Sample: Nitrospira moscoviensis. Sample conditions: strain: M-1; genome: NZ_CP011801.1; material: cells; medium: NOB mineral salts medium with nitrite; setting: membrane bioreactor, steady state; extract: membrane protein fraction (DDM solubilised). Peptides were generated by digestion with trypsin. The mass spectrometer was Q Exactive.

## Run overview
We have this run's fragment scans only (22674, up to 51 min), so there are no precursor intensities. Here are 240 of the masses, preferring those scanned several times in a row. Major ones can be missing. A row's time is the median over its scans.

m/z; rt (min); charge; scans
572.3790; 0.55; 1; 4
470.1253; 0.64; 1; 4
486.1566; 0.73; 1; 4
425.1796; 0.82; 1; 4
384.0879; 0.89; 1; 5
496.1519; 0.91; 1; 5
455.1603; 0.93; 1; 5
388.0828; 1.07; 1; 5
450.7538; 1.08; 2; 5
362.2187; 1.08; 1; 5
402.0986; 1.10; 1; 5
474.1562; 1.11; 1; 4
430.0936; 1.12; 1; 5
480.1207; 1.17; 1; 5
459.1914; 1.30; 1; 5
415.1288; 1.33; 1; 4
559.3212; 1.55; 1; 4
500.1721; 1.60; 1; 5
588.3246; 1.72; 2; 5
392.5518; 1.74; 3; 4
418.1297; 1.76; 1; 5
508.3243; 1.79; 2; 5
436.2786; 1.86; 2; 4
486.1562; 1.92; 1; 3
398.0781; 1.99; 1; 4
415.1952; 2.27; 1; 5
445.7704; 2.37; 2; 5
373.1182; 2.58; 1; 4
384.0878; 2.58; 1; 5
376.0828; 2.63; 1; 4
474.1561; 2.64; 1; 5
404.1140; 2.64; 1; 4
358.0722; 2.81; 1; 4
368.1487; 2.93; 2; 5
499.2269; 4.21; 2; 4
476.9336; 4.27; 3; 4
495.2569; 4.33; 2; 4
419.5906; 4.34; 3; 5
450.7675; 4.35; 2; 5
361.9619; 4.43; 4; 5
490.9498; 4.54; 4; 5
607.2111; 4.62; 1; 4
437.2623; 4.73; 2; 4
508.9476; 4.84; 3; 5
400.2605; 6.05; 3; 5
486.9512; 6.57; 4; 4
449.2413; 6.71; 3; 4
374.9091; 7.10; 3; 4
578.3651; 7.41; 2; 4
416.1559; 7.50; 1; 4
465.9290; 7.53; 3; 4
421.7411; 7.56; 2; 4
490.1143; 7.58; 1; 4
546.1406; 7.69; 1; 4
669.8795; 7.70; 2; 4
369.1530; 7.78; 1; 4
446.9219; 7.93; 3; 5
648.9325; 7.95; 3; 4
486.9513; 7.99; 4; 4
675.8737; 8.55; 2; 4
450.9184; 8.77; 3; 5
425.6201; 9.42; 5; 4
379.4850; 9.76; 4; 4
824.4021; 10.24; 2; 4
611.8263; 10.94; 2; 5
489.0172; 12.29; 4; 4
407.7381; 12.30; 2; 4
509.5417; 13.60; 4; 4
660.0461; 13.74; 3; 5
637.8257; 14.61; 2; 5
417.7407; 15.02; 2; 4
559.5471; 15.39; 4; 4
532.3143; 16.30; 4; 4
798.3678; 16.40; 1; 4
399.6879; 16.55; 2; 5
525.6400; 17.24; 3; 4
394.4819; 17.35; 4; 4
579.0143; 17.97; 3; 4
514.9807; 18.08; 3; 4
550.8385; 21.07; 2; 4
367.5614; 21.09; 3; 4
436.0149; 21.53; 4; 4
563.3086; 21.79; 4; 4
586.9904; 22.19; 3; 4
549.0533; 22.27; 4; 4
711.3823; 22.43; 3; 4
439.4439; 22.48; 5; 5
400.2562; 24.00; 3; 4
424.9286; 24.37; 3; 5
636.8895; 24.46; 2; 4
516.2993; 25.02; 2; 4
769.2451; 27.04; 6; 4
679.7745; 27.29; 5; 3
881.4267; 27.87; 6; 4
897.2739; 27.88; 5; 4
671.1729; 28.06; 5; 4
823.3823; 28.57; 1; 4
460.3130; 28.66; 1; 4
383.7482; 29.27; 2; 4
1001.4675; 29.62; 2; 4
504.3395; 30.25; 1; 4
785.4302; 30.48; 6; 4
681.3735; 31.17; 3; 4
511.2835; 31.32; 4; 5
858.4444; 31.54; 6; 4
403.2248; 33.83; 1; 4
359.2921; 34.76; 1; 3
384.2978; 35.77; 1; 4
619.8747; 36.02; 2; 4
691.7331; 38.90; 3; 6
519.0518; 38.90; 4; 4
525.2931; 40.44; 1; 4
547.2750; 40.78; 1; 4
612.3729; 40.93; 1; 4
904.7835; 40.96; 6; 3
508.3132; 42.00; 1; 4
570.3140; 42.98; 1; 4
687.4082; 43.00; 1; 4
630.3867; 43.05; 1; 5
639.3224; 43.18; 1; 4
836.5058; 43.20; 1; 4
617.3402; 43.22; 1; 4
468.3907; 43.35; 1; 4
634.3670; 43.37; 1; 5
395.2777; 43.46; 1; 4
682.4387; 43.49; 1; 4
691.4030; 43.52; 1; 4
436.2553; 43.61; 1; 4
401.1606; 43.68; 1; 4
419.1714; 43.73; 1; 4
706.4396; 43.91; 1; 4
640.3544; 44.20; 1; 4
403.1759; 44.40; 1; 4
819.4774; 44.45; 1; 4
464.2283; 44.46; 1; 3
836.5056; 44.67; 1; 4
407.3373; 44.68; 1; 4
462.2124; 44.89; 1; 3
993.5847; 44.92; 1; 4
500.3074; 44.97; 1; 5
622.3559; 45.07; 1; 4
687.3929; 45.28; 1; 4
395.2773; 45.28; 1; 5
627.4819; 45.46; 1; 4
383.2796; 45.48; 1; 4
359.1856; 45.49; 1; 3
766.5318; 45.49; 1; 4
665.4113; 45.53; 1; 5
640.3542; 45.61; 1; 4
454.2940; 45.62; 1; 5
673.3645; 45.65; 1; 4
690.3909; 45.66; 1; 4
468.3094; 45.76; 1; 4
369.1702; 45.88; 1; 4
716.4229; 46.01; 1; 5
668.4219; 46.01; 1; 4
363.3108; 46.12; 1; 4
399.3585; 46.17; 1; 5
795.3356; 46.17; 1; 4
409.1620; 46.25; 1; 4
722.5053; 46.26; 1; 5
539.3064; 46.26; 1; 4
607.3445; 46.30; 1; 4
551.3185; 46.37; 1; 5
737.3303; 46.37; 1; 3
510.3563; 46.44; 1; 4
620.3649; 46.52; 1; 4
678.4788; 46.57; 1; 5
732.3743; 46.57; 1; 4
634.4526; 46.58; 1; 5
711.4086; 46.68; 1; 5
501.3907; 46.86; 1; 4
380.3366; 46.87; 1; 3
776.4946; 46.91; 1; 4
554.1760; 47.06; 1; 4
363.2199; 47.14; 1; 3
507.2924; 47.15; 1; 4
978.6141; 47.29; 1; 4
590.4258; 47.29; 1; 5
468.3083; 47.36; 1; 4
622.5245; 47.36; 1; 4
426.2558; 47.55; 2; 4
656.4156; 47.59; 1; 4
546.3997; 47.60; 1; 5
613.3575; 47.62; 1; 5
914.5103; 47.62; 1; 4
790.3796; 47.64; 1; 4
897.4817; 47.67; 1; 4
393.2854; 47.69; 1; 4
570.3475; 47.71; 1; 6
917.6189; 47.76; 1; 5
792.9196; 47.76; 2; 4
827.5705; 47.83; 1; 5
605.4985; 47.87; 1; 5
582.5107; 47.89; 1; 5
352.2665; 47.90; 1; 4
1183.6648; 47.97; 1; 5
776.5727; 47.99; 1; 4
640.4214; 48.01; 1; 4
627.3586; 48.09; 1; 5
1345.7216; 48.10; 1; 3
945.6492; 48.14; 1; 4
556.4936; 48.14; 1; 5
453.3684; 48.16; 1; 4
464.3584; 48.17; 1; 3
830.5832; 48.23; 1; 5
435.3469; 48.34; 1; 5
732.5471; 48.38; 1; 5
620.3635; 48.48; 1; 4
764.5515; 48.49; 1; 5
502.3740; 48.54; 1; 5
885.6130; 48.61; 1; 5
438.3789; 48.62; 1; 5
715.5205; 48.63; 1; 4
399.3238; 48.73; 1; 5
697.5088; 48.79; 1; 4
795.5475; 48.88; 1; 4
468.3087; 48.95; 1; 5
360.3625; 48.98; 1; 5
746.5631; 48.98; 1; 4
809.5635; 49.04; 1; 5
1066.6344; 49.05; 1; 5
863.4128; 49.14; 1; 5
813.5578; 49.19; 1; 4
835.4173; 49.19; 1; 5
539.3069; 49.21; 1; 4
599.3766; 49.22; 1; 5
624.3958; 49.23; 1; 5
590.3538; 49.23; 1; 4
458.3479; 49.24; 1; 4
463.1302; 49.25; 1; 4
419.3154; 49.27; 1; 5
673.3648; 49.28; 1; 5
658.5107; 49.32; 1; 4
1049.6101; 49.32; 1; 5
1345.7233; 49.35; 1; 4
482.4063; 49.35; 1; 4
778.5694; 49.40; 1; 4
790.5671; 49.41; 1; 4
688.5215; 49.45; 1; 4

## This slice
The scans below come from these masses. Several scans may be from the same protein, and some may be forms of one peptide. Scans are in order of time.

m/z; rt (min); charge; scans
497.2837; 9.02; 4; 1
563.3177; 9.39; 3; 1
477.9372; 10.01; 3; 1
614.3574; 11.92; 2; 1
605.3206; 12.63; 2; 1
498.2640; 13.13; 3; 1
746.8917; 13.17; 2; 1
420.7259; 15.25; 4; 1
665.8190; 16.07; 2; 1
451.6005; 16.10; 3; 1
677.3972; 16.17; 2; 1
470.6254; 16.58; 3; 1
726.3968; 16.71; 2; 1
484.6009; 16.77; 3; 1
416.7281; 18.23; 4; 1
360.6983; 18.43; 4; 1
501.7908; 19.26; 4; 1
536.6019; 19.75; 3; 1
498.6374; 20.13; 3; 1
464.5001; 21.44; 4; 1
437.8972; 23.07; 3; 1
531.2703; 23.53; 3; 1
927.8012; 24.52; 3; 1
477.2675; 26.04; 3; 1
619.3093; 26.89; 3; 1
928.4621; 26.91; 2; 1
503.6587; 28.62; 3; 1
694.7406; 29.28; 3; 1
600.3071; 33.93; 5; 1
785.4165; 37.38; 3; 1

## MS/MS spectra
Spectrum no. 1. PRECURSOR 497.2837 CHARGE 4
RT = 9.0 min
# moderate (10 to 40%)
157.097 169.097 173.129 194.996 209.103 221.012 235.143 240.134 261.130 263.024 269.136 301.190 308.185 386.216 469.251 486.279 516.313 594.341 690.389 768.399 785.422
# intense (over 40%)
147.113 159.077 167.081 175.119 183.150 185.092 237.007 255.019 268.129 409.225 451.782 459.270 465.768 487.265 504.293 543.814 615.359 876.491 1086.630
Assigned peaks:
ion	m/z
y1+ +K	147.11
y6+	690.39
y8+ +SV	876.49
y10+ +PL	1086.63
y10++	543.81
y11++ +T	594.34
b4+	386.22
b5+ +T	487.27
b6+ +K	615.36
b6++	308.19
b5-H2O+	469.25
a5+	459.27
Top hit: RAASTKPSTPLSVTRTNAK
Chance of being right: 90%
Close rivals: n/a

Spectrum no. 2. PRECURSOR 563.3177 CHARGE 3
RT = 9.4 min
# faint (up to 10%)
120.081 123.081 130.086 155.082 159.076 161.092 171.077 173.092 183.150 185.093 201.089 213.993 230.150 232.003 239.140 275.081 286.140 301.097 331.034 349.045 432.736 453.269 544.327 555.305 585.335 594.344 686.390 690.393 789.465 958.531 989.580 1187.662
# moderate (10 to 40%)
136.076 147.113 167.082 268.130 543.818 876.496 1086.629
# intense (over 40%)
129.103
Relative to scan 1, this peptide measures about 298.17 Da lighter. Recurring here: that scan's y1+, y6+, y8+, y10+, y10++ and y11++.
Assigned peaks:
ion	m/z
y1+ +K	147.11
y6+	690.39
y7+ +V	789.47
y8+ +S	876.50
y9+ +L	989.58
y10+ +P	1086.63
y10++	543.82
y11+ +T	1187.66
y11++	594.34
y13++ +PS	686.39
y1-H2O+	129.10
y1-NH3+	130.09
y11-H2O++	585.34
b2-H2O+	171.08
a2+	161.09
internal-PST-H2O	268.13
internal-PST	286.14
Top hit: STKPSTPLSVTRTNAK
Chance of being right: 99%
Close rivals: n/a

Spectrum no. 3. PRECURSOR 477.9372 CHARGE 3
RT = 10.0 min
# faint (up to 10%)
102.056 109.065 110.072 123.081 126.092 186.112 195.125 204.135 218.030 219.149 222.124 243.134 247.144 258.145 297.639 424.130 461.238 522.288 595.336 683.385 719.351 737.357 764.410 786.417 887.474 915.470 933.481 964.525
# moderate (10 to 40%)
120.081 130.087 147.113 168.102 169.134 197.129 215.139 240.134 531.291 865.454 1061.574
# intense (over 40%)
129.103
Assigned peaks:
ion	m/z
y1+ +K	147.11
y5+	461.24
y7+ +FR	764.41
y8+ +T	865.45
y9+ +V	964.53
y10+ +P	1061.57
y10++	531.29
y11++ +K	595.34
b2+ +LE	243.13
y1-H2O+	129.10
y1-NH3+	130.09
y2-H2O+	258.15
y10-H2O++	522.29
a2+	215.14
imm E	102.06
imm F	120.08
Top hit: LEKPVTFRGGAEK
Chance of being right: 99%
Close rivals: n/a

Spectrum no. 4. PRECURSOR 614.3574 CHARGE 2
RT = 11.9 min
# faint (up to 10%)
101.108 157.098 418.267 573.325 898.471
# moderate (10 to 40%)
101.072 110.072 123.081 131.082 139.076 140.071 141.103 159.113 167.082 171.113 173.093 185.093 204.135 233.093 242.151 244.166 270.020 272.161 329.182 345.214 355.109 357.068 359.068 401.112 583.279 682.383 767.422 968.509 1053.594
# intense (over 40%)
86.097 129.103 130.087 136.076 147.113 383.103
Assigned peaks: none
Top hit: no peptide assigned

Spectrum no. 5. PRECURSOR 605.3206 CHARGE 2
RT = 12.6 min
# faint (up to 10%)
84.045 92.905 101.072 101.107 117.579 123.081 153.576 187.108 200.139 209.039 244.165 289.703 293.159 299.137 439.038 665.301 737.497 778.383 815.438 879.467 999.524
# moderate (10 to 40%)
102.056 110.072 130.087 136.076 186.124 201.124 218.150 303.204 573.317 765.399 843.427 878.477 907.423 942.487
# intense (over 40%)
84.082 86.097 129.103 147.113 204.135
Assigned peaks:
ion	m/z
y1+ +K	147.11
y2+ +G	204.14
y3+ +V	303.20
b5+	665.30
b6+ +I	778.38
b7+ +E	907.42
y1-H2O+	129.10
y1-NH3+	130.09
y2-H2O+	186.12
y2-NH3+	187.11
b7-CH4SO+	843.43
b9-CH4SO+	999.52
precursor-CH4SO++	573.32
imm E-H2O	84.05
imm K-NH3	84.08
imm L/I	86.10
imm K	101.11
imm E	102.06
imm Y	136.08
Top hit: RYM[Oxidation]PTIEVGK
Chance of being right: 99%
Close rivals: n/a

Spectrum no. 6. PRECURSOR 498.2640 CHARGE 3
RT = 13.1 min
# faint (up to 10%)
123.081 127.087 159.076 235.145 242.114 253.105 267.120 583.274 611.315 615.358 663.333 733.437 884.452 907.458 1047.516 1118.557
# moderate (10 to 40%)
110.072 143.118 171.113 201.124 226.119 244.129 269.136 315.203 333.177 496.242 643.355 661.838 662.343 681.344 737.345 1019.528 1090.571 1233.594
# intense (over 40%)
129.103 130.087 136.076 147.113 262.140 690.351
Assigned peaks:
ion	m/z
y1+ +K	147.11
y2+ +D	262.14
y3+ +A	333.18
y4+ +Y	496.24
y5+ +S	583.27
y7+ +GP	737.35
y9+ +GI	907.46
y12++ +TGR	611.32
y13++ +T	661.84
y14++ +G	690.35
b2+ +IG	171.11
b7+	643.36
y1-H2O+	129.10
y1-NH3+	130.09
y2-H2O+	244.13
y14-H2O++	681.34
a2+	143.12
a7+	615.36
internal-GT	159.08
internal-GPS	242.11
imm Y	136.08
y13++ 13C	662.34
Top hit: IGTTGRGIGPSYADK
Chance of being right: 99%
Close rivals: n/a

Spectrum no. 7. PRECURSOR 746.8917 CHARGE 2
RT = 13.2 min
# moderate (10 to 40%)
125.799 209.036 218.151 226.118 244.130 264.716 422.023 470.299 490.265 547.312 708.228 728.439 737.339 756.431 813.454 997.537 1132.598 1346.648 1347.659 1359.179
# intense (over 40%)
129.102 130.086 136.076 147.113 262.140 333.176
The same neutral mass as scan 6, at another charge and at about the same time. Shared peaks include scan 6's y1+, y2+, y3+ and y7+.
Assigned peaks:
ion	m/z
y1+ +K	147.11
y2+ +D	262.14
y3+ +A	333.18
y7+	737.34
b8+	756.43
b9+ +G	813.45
b11+ +PS	997.54
b14+ +YAD	1346.65
y1-H2O+	129.10
y1-NH3+	130.09
y2-H2O+	244.13
b11-H2O++	490.27
a8+	728.44
imm Y	136.08
b14+ 13C	1347.66
Top hit: IGTTGRGIGPSYADK
Chance of being right: 90%
Close rivals: n/a

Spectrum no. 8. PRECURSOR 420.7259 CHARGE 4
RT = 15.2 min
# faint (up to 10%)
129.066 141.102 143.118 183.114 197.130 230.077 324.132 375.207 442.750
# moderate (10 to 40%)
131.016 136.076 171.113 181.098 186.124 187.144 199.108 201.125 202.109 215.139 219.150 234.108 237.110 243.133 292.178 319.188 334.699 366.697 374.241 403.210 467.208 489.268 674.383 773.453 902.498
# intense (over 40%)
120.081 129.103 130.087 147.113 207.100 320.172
Against scan 5, the neutral mass is about 470.25 Da heavier. The peaks in common include that scan's y1+. Shifted by that mass: scan 5's y2+ to 674.38 (y7+ here), y3+ to 773.45 (y8+ here).
Assigned peaks:
ion	m/z
y1+ +K	147.11
y4+ +GGL	374.24
y5+ +D	489.27
y7+ +GK	674.38
y8+ +V	773.45
y9+ +E	902.50
b2+ +RY	320.17
b3+ +M[Oxidation]	467.21
b3++	234.11
y1-H2O+	129.10
y1-NH3+	130.09
y9-H2O++	442.75
b3-CH4SO+	403.21
a2+	292.18
internal-GL-CO	143.12
internal-GL	171.11
internal-PT-H2O	181.10
internal-GK	186.12
internal-TI-CO	187.14
internal-TI-H2O	197.13
internal-PT	199.11
internal-TI	215.14
internal-DGG	230.08
internal-IE	243.13
imm Y	136.08
Top hit: RYM[Oxidation]PTIEVGKDGGLK
Chance of being right: 99%
Close rivals: n/a

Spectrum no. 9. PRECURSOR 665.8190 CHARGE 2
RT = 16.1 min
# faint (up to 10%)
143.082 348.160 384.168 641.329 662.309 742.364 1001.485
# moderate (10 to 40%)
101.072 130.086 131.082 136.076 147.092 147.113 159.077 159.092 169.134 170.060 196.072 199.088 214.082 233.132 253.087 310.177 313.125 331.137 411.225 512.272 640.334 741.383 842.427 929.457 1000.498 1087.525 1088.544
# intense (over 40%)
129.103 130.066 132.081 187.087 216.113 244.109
Assigned peaks:
ion	m/z
y1+ +K	147.11
y2+ +Y	310.18
y3+ +T	411.23
y4+ +T	512.27
y6+ +GA	640.33
y7+ +T	741.38
y8+ +T	842.43
y9+ +S	929.46
y10+ +A	1000.50
y11+ +S	1087.53
b2+ +GW	244.11
b3+ +S	331.14
y1-H2O+	129.10
y1-NH3+	130.09
b4-H2O+	384.17
a2+	216.11
internal-SA-CO	131.08
internal-SA	159.08
imm Y	136.08
imm W	159.09
Top hit: GWSASTTGATTYK
Chance of being right: 99%
Close rivals: n/a

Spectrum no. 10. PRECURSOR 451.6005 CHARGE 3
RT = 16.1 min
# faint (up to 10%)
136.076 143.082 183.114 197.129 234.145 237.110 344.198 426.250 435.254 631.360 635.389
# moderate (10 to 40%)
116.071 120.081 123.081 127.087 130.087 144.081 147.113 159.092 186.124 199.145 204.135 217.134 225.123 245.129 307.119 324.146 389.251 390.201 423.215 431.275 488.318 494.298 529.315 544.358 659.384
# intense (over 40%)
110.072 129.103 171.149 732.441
Assigned peaks:
ion	m/z
y1+ +K	147.11
y2+ +G	204.14
y4+ +GK	389.25
y5+ +V	488.32
y6+ +F	635.39
y7+ +P	732.44
y8++ +H	435.25
b2+ +VV	199.15
y1-H2O+	129.10
y1-NH3+	130.09
y2-H2O+	186.12
a2+	171.15
internal-PF-CO	217.13
internal-PF	245.13
internal-WH	324.15
internal-PFV	344.20
internal-VWH	423.22
internal-PFVGK	529.32
imm H	110.07
imm F	120.08
imm W	159.09
Top hit: VVVWHPFVGKGK
Chance of being right: 99%
Close rivals: n/a

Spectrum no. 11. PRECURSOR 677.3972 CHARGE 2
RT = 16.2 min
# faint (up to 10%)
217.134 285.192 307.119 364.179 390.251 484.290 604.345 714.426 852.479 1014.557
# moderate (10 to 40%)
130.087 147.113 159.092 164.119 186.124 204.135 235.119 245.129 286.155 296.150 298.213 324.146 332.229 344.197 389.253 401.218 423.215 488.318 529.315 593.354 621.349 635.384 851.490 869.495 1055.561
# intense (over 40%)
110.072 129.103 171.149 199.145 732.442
Assigned peaks:
ion	m/z
y1+ +K	147.11
y2+ +G	204.14
y3+ +K	332.23
y4+ +G	389.25
y5+ +V	488.32
y6+ +F	635.38
y7+ +P	732.44
y8+ +H	869.50
b2+ +VV	199.15
b3+ +V	298.21
b4+ +W	484.29
b5+ +H	621.35
y1-H2O+	129.10
y1-NH3+	130.09
y2-H2O+	186.12
y8-NH3+	852.48
a2+	171.15
a5+	593.35
internal-PF-CO	217.13
internal-HP	235.12
internal-PF	245.13
internal-VGK	285.19
internal-VW	286.16
internal-WH-CO	296.15
internal-WH	324.15
internal-PFV	344.20
internal-PFVG	401.22
internal-VWH	423.22
internal-PFVGK	529.32
imm H	110.07
imm W	159.09
Top hit: VVVWHPFVGKGK with an M+1 precursor
Chance of being right: 99%
Close rivals: n/a

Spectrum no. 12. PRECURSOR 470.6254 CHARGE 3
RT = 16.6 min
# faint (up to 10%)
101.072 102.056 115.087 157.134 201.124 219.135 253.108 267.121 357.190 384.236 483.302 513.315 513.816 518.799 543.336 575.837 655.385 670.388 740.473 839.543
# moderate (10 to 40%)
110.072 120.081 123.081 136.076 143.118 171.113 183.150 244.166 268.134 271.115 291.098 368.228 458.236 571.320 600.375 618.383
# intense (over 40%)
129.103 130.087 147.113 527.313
Assigned peaks:
ion	m/z
y1+ +K	147.11
y6+	740.47
y7+ +V	839.54
b3+ +RAE	357.19
b4+ +T	458.24
b5+ +I	571.32
b6+ +V	670.39
b9++ +LRN	527.31
b10++ +P	575.84
y1-H2O+	129.10
y1-NH3+	130.09
y11-H2O++	618.38
b9-NH3++	518.80
internal-LRN	384.24
internal-VLRN	483.30
imm E	102.06
Top hit: RAETIVLRNPLK
Chance of being right: 99%
Close rivals: n/a

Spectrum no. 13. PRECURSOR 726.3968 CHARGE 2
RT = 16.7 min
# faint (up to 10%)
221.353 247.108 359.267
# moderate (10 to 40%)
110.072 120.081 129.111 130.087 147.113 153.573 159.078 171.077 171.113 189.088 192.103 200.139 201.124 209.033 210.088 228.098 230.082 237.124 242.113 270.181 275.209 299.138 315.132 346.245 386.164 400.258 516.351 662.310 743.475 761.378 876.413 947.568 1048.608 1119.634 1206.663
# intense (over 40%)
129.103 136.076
Assigned peaks:
ion	m/z
y1+ +K	147.11
y2+ +K	275.21
y3+ +A	346.25
y5+ +GL	516.35
y7+ +NI	743.48
y9+ +GF	947.57
y10+ +T	1048.61
y11+ +A	1119.63
y12+ +S	1206.66
y1-H2O+	129.10
y1-NH3+	130.09
b3-H2O+	228.10
b4-H2O+	315.13
b5-H2O+	386.16
imm F	120.08
Top hit: GSTSATGFNIGLAKK
Chance of being right: 99%
Close rivals: n/a

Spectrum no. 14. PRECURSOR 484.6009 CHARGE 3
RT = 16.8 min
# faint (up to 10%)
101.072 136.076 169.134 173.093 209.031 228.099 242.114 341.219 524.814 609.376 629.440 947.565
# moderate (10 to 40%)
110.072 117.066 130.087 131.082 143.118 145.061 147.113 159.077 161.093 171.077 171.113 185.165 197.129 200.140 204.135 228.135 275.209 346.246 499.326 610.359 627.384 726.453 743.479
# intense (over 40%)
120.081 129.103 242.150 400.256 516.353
Same neutral mass as scan 13, in a different charge state and at about the same time. Shared peaks include scan 13's y1+, y2+, y3+, y5+, y7+ and y9+.
Assigned peaks:
ion	m/z
y1+ +K	147.11
y2+ +K	275.21
y3+ +A	346.25
y5+ +GL	516.35
y6+ +I	629.44
y7+ +N	743.48
y9+ +GF	947.57
y10++ +T	524.81
b2+ +GS	145.06
y1-H2O+	129.10
y1-NH3+	130.09
y5-NH3+	499.33
y7-NH3+	726.45
b3-H2O+	228.10
a2+	117.07
internal-GLA	242.15
imm F	120.08
Top hit: GSTSATGFNIGLAKK
Chance of being right: 99%
Close rivals: n/a

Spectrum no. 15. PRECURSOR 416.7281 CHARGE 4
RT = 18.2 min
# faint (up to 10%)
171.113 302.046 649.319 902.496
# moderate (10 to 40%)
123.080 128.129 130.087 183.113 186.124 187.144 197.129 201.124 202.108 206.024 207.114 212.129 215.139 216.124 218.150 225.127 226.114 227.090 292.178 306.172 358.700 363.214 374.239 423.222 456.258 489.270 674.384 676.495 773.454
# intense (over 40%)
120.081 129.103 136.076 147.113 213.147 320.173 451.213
Relative to scan 8, this peptide measures about 15.99 Da lighter. The peaks in common include that scan's b2+, y1+, y4+, y5+, y7+, y8+ and y9+. Shifted by that mass: scan 8's b3+ to 451.21.
Assigned peaks:
ion	m/z
y1+ +K	147.11
y4+ +GGL	374.24
y5+ +D	489.27
y7+ +GK	674.38
y8+ +V	773.45
y9+ +E	902.50
b2+ +RY	320.17
b3+ +M	451.21
b5+ +PT	649.32
y1-H2O+	129.10
y1-NH3+	130.09
a2+	292.18
a3+	423.22
imm Y	136.08
Top hit: RYMPTIEVGKDGGLK
Chance of being right: 99%
Close rivals: n/a

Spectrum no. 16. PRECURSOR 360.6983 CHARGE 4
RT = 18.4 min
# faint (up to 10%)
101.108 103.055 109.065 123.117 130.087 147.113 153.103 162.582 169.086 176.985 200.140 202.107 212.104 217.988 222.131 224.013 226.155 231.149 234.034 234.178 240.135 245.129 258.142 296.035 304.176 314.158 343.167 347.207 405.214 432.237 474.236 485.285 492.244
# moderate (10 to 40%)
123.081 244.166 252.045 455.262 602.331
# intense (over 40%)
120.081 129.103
Assigned peaks:
ion	m/z
y1+ +K	147.11
y2+ +P	244.17
y4+ +PN	455.26
y5+ +F	602.33
b2+ +KE	258.14
b3+ +F	405.21
b4+ +S	492.24
y1-H2O+	129.10
y1-NH3+	130.09
y2-H2O+	226.16
b2-H2O+	240.14
b4-H2O+	474.24
a1+	101.11
internal-AK	200.14
internal-PN	212.10
internal-FP	245.13
internal-FAK	347.21
imm F	120.08
Top hit: KEFSFAKFPNPK
Chance of being right: 99%
Close rivals: n/a

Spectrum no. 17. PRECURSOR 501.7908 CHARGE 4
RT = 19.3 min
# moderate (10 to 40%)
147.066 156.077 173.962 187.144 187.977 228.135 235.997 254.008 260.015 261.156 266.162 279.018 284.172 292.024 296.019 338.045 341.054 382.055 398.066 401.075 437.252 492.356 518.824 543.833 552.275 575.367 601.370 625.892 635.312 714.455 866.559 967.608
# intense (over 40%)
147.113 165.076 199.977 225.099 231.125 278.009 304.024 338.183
Assigned peaks:
ion	m/z
y1+ +K	147.11
y2+ +H	284.17
y9++	518.82
y10++ +L	575.37
y11++ +T	625.89
b2+ +SH	225.10
b3+ +I	338.18
b4+ +V	437.25
b5+ +D	552.28
y2-H2O+	266.16
b6-H2O+	635.31
Top hit: SHIVDTTTLLNRAIGKHK
Chance of being right: 99%
Close rivals: n/a

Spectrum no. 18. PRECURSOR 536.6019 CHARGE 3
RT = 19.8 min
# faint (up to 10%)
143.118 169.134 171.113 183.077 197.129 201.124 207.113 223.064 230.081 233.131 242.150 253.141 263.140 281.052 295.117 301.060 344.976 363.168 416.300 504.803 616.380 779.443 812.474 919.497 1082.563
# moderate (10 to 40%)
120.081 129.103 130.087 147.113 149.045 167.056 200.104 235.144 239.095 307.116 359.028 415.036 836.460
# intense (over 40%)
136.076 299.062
Assigned peaks:
ion	m/z
y1+ +K	147.11
y3+ +RL	416.30
y5+ +AE	616.38
y6+ +Y	779.44
y7+ +G	836.46
b2+ +VY	263.14
y1-H2O+	129.10
y1-NH3+	130.09
y8-CH4SO+	919.50
y9-CH4SO+	1082.56
a2+	235.14
internal-YAQ	363.17
imm Y	136.08
Top hit: VYAQYM[Oxidation]GYAERLK
Chance of being right: 99%
Close rivals: n/a

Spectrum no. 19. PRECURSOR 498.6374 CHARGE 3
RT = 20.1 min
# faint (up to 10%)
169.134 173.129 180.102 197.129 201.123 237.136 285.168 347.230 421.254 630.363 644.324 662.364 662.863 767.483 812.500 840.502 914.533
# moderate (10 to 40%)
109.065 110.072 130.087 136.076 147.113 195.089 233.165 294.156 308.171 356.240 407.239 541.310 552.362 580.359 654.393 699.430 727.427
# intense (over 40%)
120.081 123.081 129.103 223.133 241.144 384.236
Assigned peaks:
ion	m/z
y1+ +K	147.11
y3+ +VT	347.23
y5+ +GH	541.31
y6+ +I	654.39
y7+ +I	767.48
y8+ +F	914.53
b3+ +RAG	285.17
b4+ +V	384.24
b5++ +P	241.14
b6+ +V	580.36
b7+ +F	727.43
b8+ +I	840.50
y1-H2O+	129.10
y1-NH3+	130.09
a4+	356.24
a6+	552.36
a7+	699.43
internal-VP-CO	169.13
internal-VT-CO	173.13
internal-GH	195.09
internal-VP	197.13
internal-VT	201.12
internal-HV	237.14
internal-GHV	294.16
internal-IGH	308.17
internal-IGHV	407.24
internal-IIGH	421.25
imm H	110.07
imm F	120.08
Top hit: RAGVPVFIIGHVTK
Chance of being right: 99%
Close rivals: n/a

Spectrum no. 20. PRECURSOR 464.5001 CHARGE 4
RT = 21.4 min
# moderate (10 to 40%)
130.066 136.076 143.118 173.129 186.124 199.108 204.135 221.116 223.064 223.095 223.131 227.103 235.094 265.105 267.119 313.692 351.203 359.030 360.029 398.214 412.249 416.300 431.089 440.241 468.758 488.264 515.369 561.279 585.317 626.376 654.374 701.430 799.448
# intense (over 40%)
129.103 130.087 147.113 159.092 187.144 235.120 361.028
Assigned peaks:
ion	m/z
y1+ +K	147.11
y8++	488.26
y14+++	585.32
b3++ +TLR	186.12
b5+ +PW	654.37
y1-H2O+	129.10
y1-NH3+	130.09
a2+	187.14
a5+	626.38
internal-RPW	440.24
imm W	159.09
Top hit: TLRPWPEEEIREATK
Chance of being right: 90%
Close rivals: n/a

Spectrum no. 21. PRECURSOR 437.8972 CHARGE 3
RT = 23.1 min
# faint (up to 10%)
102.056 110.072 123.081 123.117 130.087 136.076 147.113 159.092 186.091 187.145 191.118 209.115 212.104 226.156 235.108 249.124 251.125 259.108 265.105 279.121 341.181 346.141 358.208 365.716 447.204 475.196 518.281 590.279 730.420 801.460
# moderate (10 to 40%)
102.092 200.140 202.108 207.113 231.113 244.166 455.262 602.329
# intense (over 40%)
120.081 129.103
Relative to scan 16, the neutral mass is about 128.09 Da lighter. The peaks in common include scan 16's y1+, y2+, y4+ and y5+.
Assigned peaks:
ion	m/z
y1+ +K	147.11
y2+ +P	244.17
y3+ +N	358.21
y4+ +P	455.26
y5+ +F	602.33
y6+ +K	730.42
y6++	365.72
y7+ +A	801.46
y9++ +SF	518.28
y1-H2O+	129.10
y1-NH3+	130.09
y2-H2O+	226.16
y3-NH3+	341.18
b2-H2O+	259.11
b3-H2O+	346.14
a1+	102.06
a2+	249.12
internal-AK	200.14
internal-FS-CO	207.11
internal-PN	212.10
internal-FS	235.11
imm F	120.08
Top hit: EFSFAKFPNPK
Chance of being right: 99%
Close rivals: n/a

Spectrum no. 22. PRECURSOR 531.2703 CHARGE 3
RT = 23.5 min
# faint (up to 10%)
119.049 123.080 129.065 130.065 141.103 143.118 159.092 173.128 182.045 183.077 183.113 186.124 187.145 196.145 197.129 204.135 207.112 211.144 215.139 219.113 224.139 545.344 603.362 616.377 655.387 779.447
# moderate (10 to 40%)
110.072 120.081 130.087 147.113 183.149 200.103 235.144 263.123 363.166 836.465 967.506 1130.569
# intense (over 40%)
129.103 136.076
Relative to scan 18, this peptide measures about 15.99 Da lighter. Shared peaks include scan 18's y1+, y5+, y6+ and y7+.
Assigned peaks:
ion	m/z
y1+ +K	147.11
y4+ +ERL	545.34
y5+ +A	616.38
y6+ +Y	779.45
y7+ +G	836.47
y8+ +M	967.51
y9+ +Y	1130.57
y1-H2O+	129.10
y1-NH3+	130.09
a2+	235.14
internal-AQ	200.10
internal-YAQ	363.17
imm Y	136.08
Top hit: VYAQYMGYAERLK
Chance of being right: 99%
Close rivals: n/a

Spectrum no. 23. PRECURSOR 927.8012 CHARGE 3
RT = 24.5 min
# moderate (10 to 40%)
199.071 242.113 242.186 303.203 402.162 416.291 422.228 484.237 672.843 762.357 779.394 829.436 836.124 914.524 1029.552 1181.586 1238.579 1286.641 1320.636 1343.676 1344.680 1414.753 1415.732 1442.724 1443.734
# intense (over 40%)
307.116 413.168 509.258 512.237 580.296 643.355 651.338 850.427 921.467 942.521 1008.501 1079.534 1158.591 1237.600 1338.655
Assigned peaks:
ion	m/z
y4+	422.23
y5+ +S	509.26
y6+ +A	580.30
y7+ +A	651.34
y8+ +Q	779.39
y9+ +A	850.43
y10+ +A	921.47
y11+ +S	1008.50
y12+ +A	1079.53
y14+ +GT	1237.60
y15+ +T	1338.66
b6+	643.36
b7+ +W	829.44
b8+ +L	942.52
b9+ +S	1029.55
b10+ +E	1158.59
b12+ +QG	1343.68
y15-H2O+	1320.64
a8+	914.52
internal-SEQG	402.16
b12+ 13C	1344.68
Top hit: STVARQWLSEQGVTGTASAAQAASSSTK with an M+1 precursor
Chance of being right: 98%
Close rivals: n/a

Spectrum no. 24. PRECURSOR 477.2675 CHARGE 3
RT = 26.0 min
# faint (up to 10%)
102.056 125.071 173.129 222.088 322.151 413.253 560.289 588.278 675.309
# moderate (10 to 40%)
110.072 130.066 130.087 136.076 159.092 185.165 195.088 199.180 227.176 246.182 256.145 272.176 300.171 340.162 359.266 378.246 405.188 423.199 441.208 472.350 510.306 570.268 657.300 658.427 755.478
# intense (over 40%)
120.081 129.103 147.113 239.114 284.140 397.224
Assigned peaks:
ion	m/z
y1+ +K	147.11
y2+ +V	246.18
y3+ +I	359.27
y4+ +I	472.35
y5+ +W	658.43
y6+ +P	755.48
y6++	378.25
b2+ +TH	239.11
b3+ +T	340.16
b4+ +T	441.21
b5+ +F	588.28
b6+ +S	675.31
y1-H2O+	129.10
y1-NH3+	130.09
b3-H2O+	322.15
b4-H2O+	423.20
b5-H2O+	570.27
b6-H2O+	657.30
internal-II-CO	199.18
internal-II	227.18
internal-PW-CO	256.15
internal-WI-CO	272.18
internal-PW	284.14
internal-WI	300.17
internal-PWI	397.22
internal-WII	413.25
internal-PWII	510.31
imm H	110.07
imm F	120.08
imm W	159.09
Top hit: THTTFSPWIIVK
Chance of being right: 99%
Close rivals: n/a

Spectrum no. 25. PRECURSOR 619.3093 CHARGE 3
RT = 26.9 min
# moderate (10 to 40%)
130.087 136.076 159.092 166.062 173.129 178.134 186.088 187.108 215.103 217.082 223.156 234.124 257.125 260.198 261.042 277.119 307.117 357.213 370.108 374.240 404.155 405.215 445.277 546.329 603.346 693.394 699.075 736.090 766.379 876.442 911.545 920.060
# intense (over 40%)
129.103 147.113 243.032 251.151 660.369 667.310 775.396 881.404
Assigned peaks:
ion	m/z
y1+ +K	147.11
y2+ +L	260.20
y3+ +N	374.24
y4+ +A	445.28
y5+ +T	546.33
y6+ +G	603.35
y7+ +G	660.37
y8+ +D	775.40
y9+ +T	876.44
b3+ +KFE	405.22
b5+ +FD	667.31
b6+ +V	766.38
b7+ +D	881.40
y1-H2O+	129.10
y1-NH3+	130.09
y3-NH3+	357.21
internal-AN	186.09
internal-DV-CO	187.11
internal-DV	215.10
internal-TD	217.08
internal-FE	277.12
Top hit: KFEFDVDVTDGGTANLK
Chance of being right: 99%
Close rivals: n/a

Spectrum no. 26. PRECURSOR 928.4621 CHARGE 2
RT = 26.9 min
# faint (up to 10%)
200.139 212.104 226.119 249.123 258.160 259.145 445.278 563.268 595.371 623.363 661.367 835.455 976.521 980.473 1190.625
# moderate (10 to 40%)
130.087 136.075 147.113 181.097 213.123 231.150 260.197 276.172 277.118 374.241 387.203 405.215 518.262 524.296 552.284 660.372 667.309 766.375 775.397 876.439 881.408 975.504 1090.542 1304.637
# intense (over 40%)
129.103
Same neutral mass as scan 25, in a different charge state and at about the same time. Recurring here: scan 25's b7+, y1+, y2+, y3+, y4+, y7+, y8+ and y9+.
Assigned peaks:
ion	m/z
y1+ +K	147.11
y2+ +L	260.20
y3+ +N	374.24
y4+ +A	445.28
y7+ +GGT	660.37
y8+ +D	775.40
y9+ +T	876.44
y10+ +V	975.50
y11+ +D	1090.54
y13+ +DV	1304.64
b2+ +KF	276.17
b3+ +E	405.22
b4+ +F	552.28
b5+ +D	667.31
b6+ +V	766.38
b7+ +D	881.41
b8+ +V	980.47
y1-H2O+	129.10
y1-NH3+	130.09
b2-H2O+	258.16
b2-NH3+	259.15
b3-H2O+	387.20
internal-FE-CO	249.12
internal-FE	277.12
Top hit: KFEFDVDVTDGGTANLK
Chance of being right: 99%
Close rivals: n/a

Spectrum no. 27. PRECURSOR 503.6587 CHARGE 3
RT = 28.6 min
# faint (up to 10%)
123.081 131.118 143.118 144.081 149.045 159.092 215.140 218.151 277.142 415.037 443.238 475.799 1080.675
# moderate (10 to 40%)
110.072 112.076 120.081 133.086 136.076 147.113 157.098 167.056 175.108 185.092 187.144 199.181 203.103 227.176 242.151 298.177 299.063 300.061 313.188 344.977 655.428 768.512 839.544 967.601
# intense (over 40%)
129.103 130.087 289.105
Assigned peaks:
ion	m/z
y1+ +K	147.11
y2+ +A	218.15
y6+	655.43
y7+ +L	768.51
y8+ +A	839.54
y9+ +Q	967.60
b2+ +TT	203.10
y1-H2O+	129.10
y1-NH3+	130.09
y9-NH3++	475.80
b2-H2O+	185.09
b3-H2O+	298.18
a2+	175.11
internal-LQA	313.19
Top hit: TTLLLQALPRLAAK
Chance of being right: 99%
Close rivals: n/a

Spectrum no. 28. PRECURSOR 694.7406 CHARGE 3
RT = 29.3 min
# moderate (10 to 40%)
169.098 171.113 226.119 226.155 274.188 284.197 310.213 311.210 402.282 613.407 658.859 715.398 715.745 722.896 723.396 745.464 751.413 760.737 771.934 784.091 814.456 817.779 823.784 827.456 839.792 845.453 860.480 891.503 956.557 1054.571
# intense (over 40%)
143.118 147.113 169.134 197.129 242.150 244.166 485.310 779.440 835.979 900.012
Assigned peaks:
ion	m/z
y1+ +K	147.11
y3+ +VR	402.28
y6+ +LTE	745.46
y7+ +D	860.48
y11++	658.86
y12++ +Q	722.90
y13++ +L	779.44
y14++ +L	835.98
y15++ +Q	900.01
y16++ +I	956.56
b2+ +GL	171.11
b3+ +I	284.20
y14-NH3++	827.46
y15-NH3++	891.50
a2+	143.12
y12++ 13C	723.40
Top hit: GLIQLLQNRSVDLTEVRK
Chance of being right: 99%
Close rivals: n/a

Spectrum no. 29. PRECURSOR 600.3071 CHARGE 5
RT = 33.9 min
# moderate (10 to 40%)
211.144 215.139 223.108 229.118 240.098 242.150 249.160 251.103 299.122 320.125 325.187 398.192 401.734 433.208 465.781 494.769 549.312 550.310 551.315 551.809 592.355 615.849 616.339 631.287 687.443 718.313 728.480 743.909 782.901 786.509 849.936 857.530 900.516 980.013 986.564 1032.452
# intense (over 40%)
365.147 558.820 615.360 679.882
Assigned peaks:
ion	m/z
y8++	465.78
y9++ +W	558.82
y10++ +I	615.36
y11++ +E	679.88
y12++ +Q	743.91
y16++	980.01
b3+ +SNY	365.15
y9-NH3++	550.31
Top hit: SNYISYATHASWQQEIWAAIERSRK with an M+2 precursor
Chance of being right: 90%
Close rivals: n/a

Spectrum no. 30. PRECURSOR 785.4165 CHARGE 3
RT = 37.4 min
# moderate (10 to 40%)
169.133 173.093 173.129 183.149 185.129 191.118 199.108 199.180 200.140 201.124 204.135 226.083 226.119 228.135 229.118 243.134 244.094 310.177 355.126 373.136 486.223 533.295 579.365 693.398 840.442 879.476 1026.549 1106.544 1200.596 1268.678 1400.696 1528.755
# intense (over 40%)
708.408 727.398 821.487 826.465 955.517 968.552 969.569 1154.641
Assigned peaks:
ion	m/z
y2+ +YK	310.18
y4+ +RL	579.37
y5+ +E	708.41
y6+ +L	821.49
y7+ +F	968.55
y8+ +W	1154.64
y9+ +N	1268.68
y11+ +EM	1528.76
b6+	727.40
b7+ +V	826.47
b8+ +E	955.52
b10+ +MN	1200.60
internal-NL-CO	200.14
internal-VE-CO	201.12
internal-EN-H2O	226.08
internal-NL	228.14
internal-VE	229.12
internal-LE	243.13
internal-EN	244.09
internal-EEN-H2O	355.13
internal-EEN	373.14
internal-LEEN	486.22
Top hit: KLEENLVEMNWFLERLYK
Chance of being right: 99%
Close rivals: n/a

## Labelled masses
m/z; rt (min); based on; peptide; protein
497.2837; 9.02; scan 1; RAASTKPSTPLSVTRTNAK; Putative RNA polymerase-binding protein DksA (A0A0K2G7Q6)
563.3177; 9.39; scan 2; STKPSTPLSVTRTNAK; Putative RNA polymerase-binding protein DksA (A0A0K2G7Q6)
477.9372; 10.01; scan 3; LEKPVTFRGGAEK; Rhamnogalacturonan lyase domain-containing protein (A0A0K2GHF5)
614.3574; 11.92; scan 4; unlabelled; -
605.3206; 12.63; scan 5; RYM[Oxidation]PTIEVGK; Rhamnogalacturonan lyase domain-containing protein (A0A0K2GHF5)
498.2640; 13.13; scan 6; IGTTGRGIGPSYADK; purA
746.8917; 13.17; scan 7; IGTTGRGIGPSYADK; purA
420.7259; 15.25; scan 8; RYM[Oxidation]PTIEVGKDGGLK; Rhamnogalacturonan lyase domain-containing protein (A0A0K2GHF5)
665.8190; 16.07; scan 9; GWSASTTGATTYK; purA
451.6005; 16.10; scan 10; VVVWHPFVGKGK; Rhamnogalacturonan lyase domain-containing protein (A0A0K2GHF5)
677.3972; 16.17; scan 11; VVVWHPFVGKGK with an M+1 precursor; Rhamnogalacturonan lyase domain-containing protein (A0A0K2GHF5)
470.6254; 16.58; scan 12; RAETIVLRNPLK; purA
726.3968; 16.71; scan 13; GSTSATGFNIGLAKK; Rhamnogalacturonan lyase domain-containing protein (A0A0K2GHF5)
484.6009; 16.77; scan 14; GSTSATGFNIGLAKK; Rhamnogalacturonan lyase domain-containing protein (A0A0K2GHF5)
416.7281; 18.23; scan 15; RYMPTIEVGKDGGLK; Rhamnogalacturonan lyase domain-containing protein (A0A0K2GHF5)
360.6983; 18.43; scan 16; KEFSFAKFPNPK; Rhamnogalacturonan lyase domain-containing protein (A0A0K2GHF5)
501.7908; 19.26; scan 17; SHIVDTTTLLNRAIGKHK; purA
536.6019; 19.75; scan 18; VYAQYM[Oxidation]GYAERLK; purA
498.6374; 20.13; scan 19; RAGVPVFIIGHVTK; radA
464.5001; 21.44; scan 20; TLRPWPEEEIREATK; porA
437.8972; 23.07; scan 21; EFSFAKFPNPK; Rhamnogalacturonan lyase domain-containing protein (A0A0K2GHF5)
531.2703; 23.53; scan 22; VYAQYMGYAERLK; purA
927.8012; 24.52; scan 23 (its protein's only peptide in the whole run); STVARQWLSEQGVTGTASAAQAASSSTK with an M+1 precursor; Trypsin-like serine protease (A0A0K2GHP7) (rests on one peptide)
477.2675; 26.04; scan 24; THTTFSPWIIVK; ADP/GDP-polyphosphate phosphotransferase (A0A0K2GHC4)
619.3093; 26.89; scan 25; KFEFDVDVTDGGTANLK; Rhamnogalacturonan lyase domain-containing protein (A0A0K2GHF5)
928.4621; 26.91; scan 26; KFEFDVDVTDGGTANLK; Rhamnogalacturonan lyase domain-containing protein (A0A0K2GHF5)
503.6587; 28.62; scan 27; TTLLLQALPRLAAK; radA
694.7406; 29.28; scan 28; GLIQLLQNRSVDLTEVRK; ADP/GDP-polyphosphate phosphotransferase (A0A0K2GHC4)
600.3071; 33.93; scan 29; SNYISYATHASWQQEIWAAIERSRK with an M+2 precursor; porA
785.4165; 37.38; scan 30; KLEENLVEMNWFLERLYK; purA

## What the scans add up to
- Scans 1 and 2: 2 peptides of Putative RNA polymerase-binding protein DksA (NITMOv2_0208, A0A0K2G7Q6). These scans cover residues 11-29 of its 150 residues.
- Scans 3, 5, 8, 10, 11, 13, 14, 15, 16, 21, 25 and 26: 8 peptides of Rhamnogalacturonan lyase domain-containing protein (NITMOv2_3655, A0A0K2GHF5). These scans cover residues 43-54, 70-84, 156-170, 174-186 and 233-261 of its 265 residues.
- Scans 6, 7, 9, 12, 17, 18, 22 and 30: 6 peptides of Adenylosuccinate synthetase (purA, A0A0K2GHK8). These scans cover residues 126-140, 160-177, 186-216, 376-388 and 418-429 of its 438 residues.
- Scans 19 and 27: 2 peptides of DNA repair protein RadA (radA, A0A0K2GBC9). These scans cover residues 101-114 and 203-216 of its 453 residues.
- Scans 20 and 29: 2 peptides of Pyruvate:ferredoxin oxidoreductase alpha subunit (porA, A0A0K2G8Q9). These scans cover residues 246-270 and 322-336 of its 403 residues.
- Scans 24 and 28: 2 peptides of ADP/GDP-polyphosphate phosphotransferase (NITMOv2_3951, A0A0K2GHC4). These scans cover residues 71-88 and 276-287 of its 337 residues.